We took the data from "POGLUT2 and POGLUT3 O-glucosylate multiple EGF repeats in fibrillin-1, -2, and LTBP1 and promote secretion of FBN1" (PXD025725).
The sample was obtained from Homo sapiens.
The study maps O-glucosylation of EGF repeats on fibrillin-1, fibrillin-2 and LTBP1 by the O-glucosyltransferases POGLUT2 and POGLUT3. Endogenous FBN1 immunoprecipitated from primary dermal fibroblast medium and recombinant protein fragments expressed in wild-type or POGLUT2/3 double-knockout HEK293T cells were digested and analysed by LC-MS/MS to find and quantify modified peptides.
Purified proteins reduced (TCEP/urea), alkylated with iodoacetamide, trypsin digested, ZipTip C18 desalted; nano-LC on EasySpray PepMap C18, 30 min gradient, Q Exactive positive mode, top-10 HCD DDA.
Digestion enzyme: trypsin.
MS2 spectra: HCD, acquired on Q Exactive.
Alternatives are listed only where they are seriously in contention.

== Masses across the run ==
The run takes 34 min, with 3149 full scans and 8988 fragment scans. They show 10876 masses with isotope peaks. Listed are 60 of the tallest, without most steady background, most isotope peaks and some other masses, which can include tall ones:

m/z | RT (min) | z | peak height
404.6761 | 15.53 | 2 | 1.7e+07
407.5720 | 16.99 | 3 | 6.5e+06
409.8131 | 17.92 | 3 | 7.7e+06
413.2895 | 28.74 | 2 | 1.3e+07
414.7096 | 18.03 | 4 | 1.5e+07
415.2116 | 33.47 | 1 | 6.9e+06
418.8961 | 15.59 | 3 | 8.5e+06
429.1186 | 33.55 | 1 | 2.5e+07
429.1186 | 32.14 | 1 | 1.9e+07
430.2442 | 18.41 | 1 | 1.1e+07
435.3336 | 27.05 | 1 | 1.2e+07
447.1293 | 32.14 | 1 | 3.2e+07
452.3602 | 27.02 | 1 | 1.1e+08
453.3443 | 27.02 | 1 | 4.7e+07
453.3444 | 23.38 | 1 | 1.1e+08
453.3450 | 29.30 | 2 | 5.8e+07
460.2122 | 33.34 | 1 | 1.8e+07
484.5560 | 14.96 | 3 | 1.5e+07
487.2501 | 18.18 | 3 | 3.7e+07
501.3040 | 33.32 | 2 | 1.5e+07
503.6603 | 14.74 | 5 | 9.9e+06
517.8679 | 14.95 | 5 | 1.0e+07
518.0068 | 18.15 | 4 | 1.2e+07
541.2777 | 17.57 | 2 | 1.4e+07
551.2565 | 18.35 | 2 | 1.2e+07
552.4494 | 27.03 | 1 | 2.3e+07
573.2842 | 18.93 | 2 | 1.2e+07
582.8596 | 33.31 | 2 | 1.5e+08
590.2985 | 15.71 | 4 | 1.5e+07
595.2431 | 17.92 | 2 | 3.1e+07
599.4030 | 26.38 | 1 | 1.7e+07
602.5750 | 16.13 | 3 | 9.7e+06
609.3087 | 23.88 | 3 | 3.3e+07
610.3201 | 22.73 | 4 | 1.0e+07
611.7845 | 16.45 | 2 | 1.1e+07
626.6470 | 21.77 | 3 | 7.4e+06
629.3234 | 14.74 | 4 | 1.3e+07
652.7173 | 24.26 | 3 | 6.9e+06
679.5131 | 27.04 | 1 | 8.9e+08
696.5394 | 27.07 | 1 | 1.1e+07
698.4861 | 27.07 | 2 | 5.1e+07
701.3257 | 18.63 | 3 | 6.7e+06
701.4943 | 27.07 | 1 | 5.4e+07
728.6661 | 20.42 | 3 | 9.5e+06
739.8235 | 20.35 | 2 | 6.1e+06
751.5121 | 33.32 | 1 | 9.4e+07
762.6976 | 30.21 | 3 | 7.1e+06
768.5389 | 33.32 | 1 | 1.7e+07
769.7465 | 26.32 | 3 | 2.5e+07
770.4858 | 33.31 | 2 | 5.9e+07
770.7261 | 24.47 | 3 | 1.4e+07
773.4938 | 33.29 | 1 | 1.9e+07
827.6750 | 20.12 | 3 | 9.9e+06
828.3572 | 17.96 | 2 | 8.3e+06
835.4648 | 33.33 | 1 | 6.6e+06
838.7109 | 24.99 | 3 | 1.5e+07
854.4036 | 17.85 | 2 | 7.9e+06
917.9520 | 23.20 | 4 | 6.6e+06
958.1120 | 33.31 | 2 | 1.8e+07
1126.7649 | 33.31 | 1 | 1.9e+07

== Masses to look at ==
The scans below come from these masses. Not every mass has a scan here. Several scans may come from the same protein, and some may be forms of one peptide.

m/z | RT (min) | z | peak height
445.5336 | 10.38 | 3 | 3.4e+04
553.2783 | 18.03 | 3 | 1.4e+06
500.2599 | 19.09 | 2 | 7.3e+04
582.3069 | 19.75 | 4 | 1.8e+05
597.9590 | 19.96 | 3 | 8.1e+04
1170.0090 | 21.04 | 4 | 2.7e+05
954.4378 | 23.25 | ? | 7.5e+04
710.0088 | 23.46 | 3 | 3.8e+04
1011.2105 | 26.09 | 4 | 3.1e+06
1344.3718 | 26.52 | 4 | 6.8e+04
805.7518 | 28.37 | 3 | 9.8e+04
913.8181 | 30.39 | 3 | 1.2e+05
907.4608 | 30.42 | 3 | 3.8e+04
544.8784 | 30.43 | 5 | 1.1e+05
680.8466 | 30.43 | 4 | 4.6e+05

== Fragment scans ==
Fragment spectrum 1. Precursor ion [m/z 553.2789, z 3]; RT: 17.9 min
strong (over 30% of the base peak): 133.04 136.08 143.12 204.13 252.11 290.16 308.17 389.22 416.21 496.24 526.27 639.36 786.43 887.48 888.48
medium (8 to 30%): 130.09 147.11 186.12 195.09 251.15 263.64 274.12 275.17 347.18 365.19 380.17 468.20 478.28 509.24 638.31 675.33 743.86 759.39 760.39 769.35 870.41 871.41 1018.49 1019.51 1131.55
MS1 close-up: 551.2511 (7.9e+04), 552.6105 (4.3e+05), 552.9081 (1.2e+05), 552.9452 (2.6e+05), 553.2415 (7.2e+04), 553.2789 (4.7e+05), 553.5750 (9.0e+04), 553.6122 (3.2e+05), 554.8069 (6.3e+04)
Fragment ions: nothing assigned
Top hit: unassigned

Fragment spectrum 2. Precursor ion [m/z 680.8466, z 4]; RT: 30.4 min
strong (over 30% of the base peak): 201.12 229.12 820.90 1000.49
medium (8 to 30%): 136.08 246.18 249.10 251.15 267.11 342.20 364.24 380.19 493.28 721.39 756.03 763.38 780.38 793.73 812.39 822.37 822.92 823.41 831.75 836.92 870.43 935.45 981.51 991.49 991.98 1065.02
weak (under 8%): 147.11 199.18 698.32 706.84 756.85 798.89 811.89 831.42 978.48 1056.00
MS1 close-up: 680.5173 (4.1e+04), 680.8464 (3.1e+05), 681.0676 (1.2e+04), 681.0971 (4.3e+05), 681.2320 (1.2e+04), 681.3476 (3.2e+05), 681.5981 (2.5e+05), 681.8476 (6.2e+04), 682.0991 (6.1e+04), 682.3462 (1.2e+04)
Fragment ions: nothing assigned
Top hit: not identified

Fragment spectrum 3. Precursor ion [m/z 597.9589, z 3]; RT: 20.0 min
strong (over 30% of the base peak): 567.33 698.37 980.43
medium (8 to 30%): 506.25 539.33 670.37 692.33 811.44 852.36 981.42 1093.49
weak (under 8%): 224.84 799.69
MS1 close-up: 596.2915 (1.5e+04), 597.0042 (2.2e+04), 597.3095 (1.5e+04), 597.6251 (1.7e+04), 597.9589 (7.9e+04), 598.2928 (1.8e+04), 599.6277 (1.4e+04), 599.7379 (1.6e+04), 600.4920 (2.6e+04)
Fragment ions:
* 506.25 = y4+
* 692.33 = y5+ +W
* 852.36 = y6+ +C(+57.02)
* 980.43 = y8+ +GA
* 1093.49 = y9+ +I
* 567.33 = b5+
* 698.37 = b6+ +M
* 811.44 = b7+ +I
* 539.33 = a5+
* 670.37 = a6+
Top hit: REPALMIGAC(+57.02)WTEEK isolated at M+1 (strong)
From: Calsyntenin-3 (CLSTN3, Q9BQT9)

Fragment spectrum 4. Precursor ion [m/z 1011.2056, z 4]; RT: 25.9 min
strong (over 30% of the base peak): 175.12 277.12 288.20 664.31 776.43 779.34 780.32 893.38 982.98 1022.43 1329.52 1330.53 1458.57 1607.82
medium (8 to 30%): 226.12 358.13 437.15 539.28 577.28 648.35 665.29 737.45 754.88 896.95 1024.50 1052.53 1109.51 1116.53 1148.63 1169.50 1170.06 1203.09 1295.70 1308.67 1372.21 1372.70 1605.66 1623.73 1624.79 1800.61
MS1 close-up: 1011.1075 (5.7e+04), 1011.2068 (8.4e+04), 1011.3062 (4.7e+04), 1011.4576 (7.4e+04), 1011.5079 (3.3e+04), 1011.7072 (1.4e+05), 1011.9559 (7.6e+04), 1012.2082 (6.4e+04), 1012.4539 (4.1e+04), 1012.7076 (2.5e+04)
Fragment ions:
* 175.12 = y1+ +R
* 288.20 = y2+ +I
* 577.28 = y4+ +C(+57.02)E
* 664.31 = y5+ +S
* 779.34 = y6+ +N(+0.98)
* 893.38 = y7+ +N
* 1022.43 = y8+ +E
* 1169.50 = y9+ +F
* 1329.52 = y10+ +C(+57.02)
* 1458.57 = y11+ +E
* 1605.66 = y12+ +F
* 754.88 = b13++
* 1607.82 = b14+ +V
* 896.95 = b16++ +NA
* 982.98 = b18++ +GD
* 539.28 = b5-NH3+
* 1623.73 = b29-NH3++
* 277.12 = internal-FE
* 358.13 = internal-NAGD
* 437.15 = internal-FEC(+57.02)
* 1330.53 = y10+ iso1
Top hit: LSLQNTAEIQHC(+57.02)LVNAGDVGC(+57.02)GVFEC(+57.02)FENN(+0.98)SC(+57.02)EIR (strong)
From: Stanniocalcin-2 (STC2, O76061)

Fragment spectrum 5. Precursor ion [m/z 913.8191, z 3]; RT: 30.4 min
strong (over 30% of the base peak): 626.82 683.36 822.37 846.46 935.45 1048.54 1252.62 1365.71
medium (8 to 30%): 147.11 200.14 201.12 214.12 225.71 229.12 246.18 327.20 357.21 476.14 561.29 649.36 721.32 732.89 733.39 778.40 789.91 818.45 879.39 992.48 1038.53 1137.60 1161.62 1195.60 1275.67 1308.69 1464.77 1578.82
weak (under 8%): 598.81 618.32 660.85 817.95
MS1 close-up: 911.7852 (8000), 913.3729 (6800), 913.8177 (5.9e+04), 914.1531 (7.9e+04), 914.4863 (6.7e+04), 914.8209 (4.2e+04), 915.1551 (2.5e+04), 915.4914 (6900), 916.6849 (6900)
Fragment ions:
* 147.11 = y1+ +K
* 246.18 = y2+ +V
* 561.29 = y5+ +GEE
* 721.32 = y6+ +C(+57.02)
* 822.37 = y7+ +T
* 935.45 = y8+ +L
* 1048.54 = y9+ +L
* 1161.62 = y10+ +L
* 1275.67 = y11+ +N
* 229.12 = b2+ +DL
* 649.36 = b5+ +LLH(+57.02)
* 778.40 = b6+ +E
* 1038.53 = b8+ +PY
* 1137.60 = b9+ +V
* 1252.62 = b10+ +D
* 626.82 = b10++
* 1365.71 = b11+ +L
* 683.36 = b11++
* 1464.77 = b12+ +V
* 732.89 = b12++
* 1578.82 = b13+ +N
* 789.91 = b13++
* 846.46 = b14++ +L
* 357.21 = y3-H2O+
* 201.12 = a2+
* 214.12 = internal-VN
* 327.20 = internal-LVN
* 476.14 = internal-C(+57.02)GEE
Top hit: DLLLH(+57.02)EPYVDLVNLLLTC(+57.02)GEEVK (moderate)
From: Stanniocalcin-2 (STC2, O76061), if the peptide is right

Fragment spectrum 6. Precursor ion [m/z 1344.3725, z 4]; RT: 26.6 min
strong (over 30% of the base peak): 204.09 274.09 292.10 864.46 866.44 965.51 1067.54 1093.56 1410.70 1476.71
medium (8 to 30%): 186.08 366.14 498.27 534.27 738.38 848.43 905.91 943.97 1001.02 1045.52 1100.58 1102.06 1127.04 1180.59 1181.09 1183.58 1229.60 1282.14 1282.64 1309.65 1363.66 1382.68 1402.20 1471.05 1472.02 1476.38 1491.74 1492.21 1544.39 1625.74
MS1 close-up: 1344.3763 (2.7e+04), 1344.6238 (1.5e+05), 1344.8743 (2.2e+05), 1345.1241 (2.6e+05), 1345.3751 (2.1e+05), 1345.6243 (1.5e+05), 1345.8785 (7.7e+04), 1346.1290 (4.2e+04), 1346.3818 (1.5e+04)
Fragment ions: nothing assigned
Top hit: no peptide assigned

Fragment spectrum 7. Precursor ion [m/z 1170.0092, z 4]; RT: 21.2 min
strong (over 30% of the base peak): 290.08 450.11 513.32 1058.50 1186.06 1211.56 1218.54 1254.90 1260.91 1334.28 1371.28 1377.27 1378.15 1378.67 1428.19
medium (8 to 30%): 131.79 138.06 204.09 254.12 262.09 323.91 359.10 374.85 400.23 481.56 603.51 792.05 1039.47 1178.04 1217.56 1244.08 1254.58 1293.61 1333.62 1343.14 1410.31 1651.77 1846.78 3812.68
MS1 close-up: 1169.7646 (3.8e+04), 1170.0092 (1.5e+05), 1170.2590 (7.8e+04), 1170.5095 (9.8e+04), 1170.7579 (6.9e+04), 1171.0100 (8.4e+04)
Fragment ions:
* 400.23 = y3+ +PQR
* 513.32 = y4+ +I
* 1039.47 = y8+
* 1244.08 = y20++
* 1293.61 = y21++ +V
* 1343.14 = y22++ +V
* 1378.67 = y23++ +A
* 1428.19 = y24++ +V
* 1058.50 = y27+++ +GTC(+57.02)
* 1651.77 = y28++ +E
* 290.08 = b2+ +C(+57.02)E
* 450.11 = b3+ +C(+57.02)
* 1178.04 = y19-NH3++
* 262.09 = a2+
Top hit: C(+57.02)EC(+57.02)VEGYQFSDEGTC(+57.02)VAVVDQRPIN(+0.98)YC(+57.02)ETGLHNC(+57.02)DIPQR (moderate); else C(+57.02)EC(+57.02)VEGYQFSDEGTC(+57.02)VAVVDQ(+0.98)RPINYC(+57.02)ETGLHNC(+57.02)DIPQR (very weak); else C(+57.02)EC(+57.02)VEGYQFSDEGTC(+57.02)VAVVDQRPINYC(+57.02)ETGLHN(+0.98)C(+57.02)DIPQR (very weak)
From: Nidogen-1 (NID1, P14543)

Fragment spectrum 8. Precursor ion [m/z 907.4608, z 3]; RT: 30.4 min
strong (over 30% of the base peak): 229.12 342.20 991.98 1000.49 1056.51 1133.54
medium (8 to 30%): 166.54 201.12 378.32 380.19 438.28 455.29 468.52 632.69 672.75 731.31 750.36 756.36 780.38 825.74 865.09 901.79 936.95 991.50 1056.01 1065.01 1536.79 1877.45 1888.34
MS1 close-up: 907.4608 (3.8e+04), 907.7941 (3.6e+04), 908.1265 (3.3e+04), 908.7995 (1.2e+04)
Fragment ions:
* 1000.49 = y17++
* 1065.01 = y18++ +E
* 1133.54 = y19++ +H
* 229.12 = b2+ +DL
* 342.20 = b3+ +L
* 455.29 = b4+ +L
* 780.38 = b13++
* 991.50 = y17-H2O++
* 991.98 = y17-NH3++
* 1056.01 = y18-H2O++
* 1056.51 = y18-NH3++
* 201.12 = a2+
* 901.79 = p-NH3+++
* 380.19 = internal-LHE
Top hit: DLLLHEPYVDLVNLLLTC(+57.02)GEEVK, carrying a potassium ion in place of a proton (+37.956 Da) at an undetermined site (weak)
From: Stanniocalcin-2 (STC2, O76061), if the peptide is right

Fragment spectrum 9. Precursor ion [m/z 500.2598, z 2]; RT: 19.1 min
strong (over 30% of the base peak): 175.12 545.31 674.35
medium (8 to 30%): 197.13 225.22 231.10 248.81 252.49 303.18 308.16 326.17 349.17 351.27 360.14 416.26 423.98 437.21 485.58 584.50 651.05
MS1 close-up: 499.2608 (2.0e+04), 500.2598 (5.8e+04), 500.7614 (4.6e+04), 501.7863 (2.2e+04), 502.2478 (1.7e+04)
Fragment ions:
* 175.12 = y1+ +R
* 303.18 = y2+ +Q
* 416.26 = y3+ +I
* 545.31 = y4+ +E
* 674.35 = y5+ +E
* 326.17 = b3+ +(-17.03)-QLT
* 308.16 = b3-H2O+
* 437.21 = b4-H2O+
* 197.13 = a2+
* 231.10 = internal-TE
* 360.14 = internal-TEE
Top hit: (-17.03)-QLTEEIQR (very strong)
From: Legumain (LGMN, Q99538)

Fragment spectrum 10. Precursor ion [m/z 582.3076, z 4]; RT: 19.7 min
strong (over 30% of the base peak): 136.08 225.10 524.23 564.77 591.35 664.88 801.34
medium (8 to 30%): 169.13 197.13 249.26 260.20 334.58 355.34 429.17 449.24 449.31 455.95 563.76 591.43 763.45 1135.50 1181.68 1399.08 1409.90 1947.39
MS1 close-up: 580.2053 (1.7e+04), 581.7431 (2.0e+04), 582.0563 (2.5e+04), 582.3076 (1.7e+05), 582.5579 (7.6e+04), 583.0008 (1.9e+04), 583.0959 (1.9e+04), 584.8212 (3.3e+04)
Fragment ions:
* 260.20 = y2+ +IK
* 1181.68 = y10+
* 591.35 = y10++
* 664.88 = y11++ +F
* 225.10 = b2+ +SH
* 524.23 = b5+ +PAM
* 801.34 = b7+ +YN
* 563.76 = b10-H2O++
* 169.13 = internal-PV-CO
* 197.13 = internal-PV
* 136.08 = imm. Y
Top hit: SHPAMYNPVFPMNNRPIVIK isolated at M+1 (strong)
From: Semaphorin-3A (SEMA3A, Q14563)

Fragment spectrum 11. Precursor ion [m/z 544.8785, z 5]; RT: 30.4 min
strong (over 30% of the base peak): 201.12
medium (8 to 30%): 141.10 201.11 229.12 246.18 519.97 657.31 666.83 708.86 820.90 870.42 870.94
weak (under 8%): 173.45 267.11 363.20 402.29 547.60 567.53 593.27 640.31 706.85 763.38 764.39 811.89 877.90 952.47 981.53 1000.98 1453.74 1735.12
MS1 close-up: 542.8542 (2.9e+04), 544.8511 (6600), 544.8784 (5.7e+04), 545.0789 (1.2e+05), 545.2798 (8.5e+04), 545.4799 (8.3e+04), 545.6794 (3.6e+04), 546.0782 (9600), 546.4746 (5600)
Fragment ions:
* 246.18 = y2+ +VK
* 657.31 = y11++
* 706.85 = y12++ +V
* 763.38 = y13++ +L
* 820.90 = y14++ +D
* 870.42 = y15++ +V
* 229.12 = b2+ +DL
* 811.89 = y14-H2O++
* 201.12 = a2+
* 267.11 = internal-HE
Top hit: DLLLHEPYVDLVNLLLTC(+57.02)GEEVK, carrying a potassium ion in place of a proton (+37.956 Da) at an undetermined site (weak)
From: Stanniocalcin-2 (STC2, O76061), if the peptide is right

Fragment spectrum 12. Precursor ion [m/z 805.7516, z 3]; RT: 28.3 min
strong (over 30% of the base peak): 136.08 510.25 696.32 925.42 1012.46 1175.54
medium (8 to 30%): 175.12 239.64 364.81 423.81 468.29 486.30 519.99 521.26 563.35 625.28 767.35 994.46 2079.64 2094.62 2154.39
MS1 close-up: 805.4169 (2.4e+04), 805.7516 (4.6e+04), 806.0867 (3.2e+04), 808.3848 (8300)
Fragment ions:
* 175.12 = y1+ +R
* 510.25 = y4+ +FMG
* 625.28 = y5+ +D
* 696.32 = y6+ +A
* 767.35 = y7+ +A
* 925.42 = y9+ +GT
* 1012.46 = y10+ +S
* 486.30 = b5+
* 994.46 = y10-H2O+
* 468.29 = b5-H2O+
* 136.08 = imm. Y
Top hit: LLTASLLIDGELYSGTAADFMGR isolated at M+1 (strong)
From: Semaphorin-3A (SEMA3A, Q14563)

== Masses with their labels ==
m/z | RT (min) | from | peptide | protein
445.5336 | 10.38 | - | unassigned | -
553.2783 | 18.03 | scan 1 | unassigned | -
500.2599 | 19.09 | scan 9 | (-17.03)-QLTEEIQR | LGMN
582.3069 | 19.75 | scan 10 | SHPAMYNPVFPMNNRPIVIK isolated at M+1 | SEMA3A
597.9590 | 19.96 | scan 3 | REPALMIGAC(+57.02)WTEEK isolated at M+1 | CLSTN3
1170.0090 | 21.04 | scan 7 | C(+57.02)EC(+57.02)VEGYQFSDEGTC(+57.02)VAVVDQRPIN(+0.98)YC(+57.02)ETGLHNC(+57.02)DIPQR (site uncertain) | NID1
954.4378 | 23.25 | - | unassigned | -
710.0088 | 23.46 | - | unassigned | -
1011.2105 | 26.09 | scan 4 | LSLQNTAEIQHC(+57.02)LVNAGDVGC(+57.02)GVFEC(+57.02)FENN(+0.98)SC(+57.02)EIR | STC2
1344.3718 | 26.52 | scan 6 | unassigned | -
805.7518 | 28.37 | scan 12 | LLTASLLIDGELYSGTAADFMGR isolated at M+1 | SEMA3A
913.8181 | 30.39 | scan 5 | DLLLH(+57.02)EPYVDLVNLLLTC(+57.02)GEEVK (uncertain) | STC2, if the peptide is right
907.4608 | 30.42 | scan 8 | DLLLHEPYVDLVNLLLTC(+57.02)GEEVK with a potassium ion in place of a proton (+37.956 Da) (unlocalised) (only a guess) | STC2, if the peptide is right
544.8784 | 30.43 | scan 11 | DLLLHEPYVDLVNLLLTC(+57.02)GEEVK plus a potassium ion in place of a proton (+37.956 Da), site not determined (only a guess) | STC2, if the peptide is right
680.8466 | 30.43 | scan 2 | unassigned | -

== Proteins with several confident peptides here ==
- Scans 10 and 12: 2 peptides of Semaphorin-3A (SEMA3A, Q14563). These scans cover residues 175-197 and 405-424 of its 771 residues.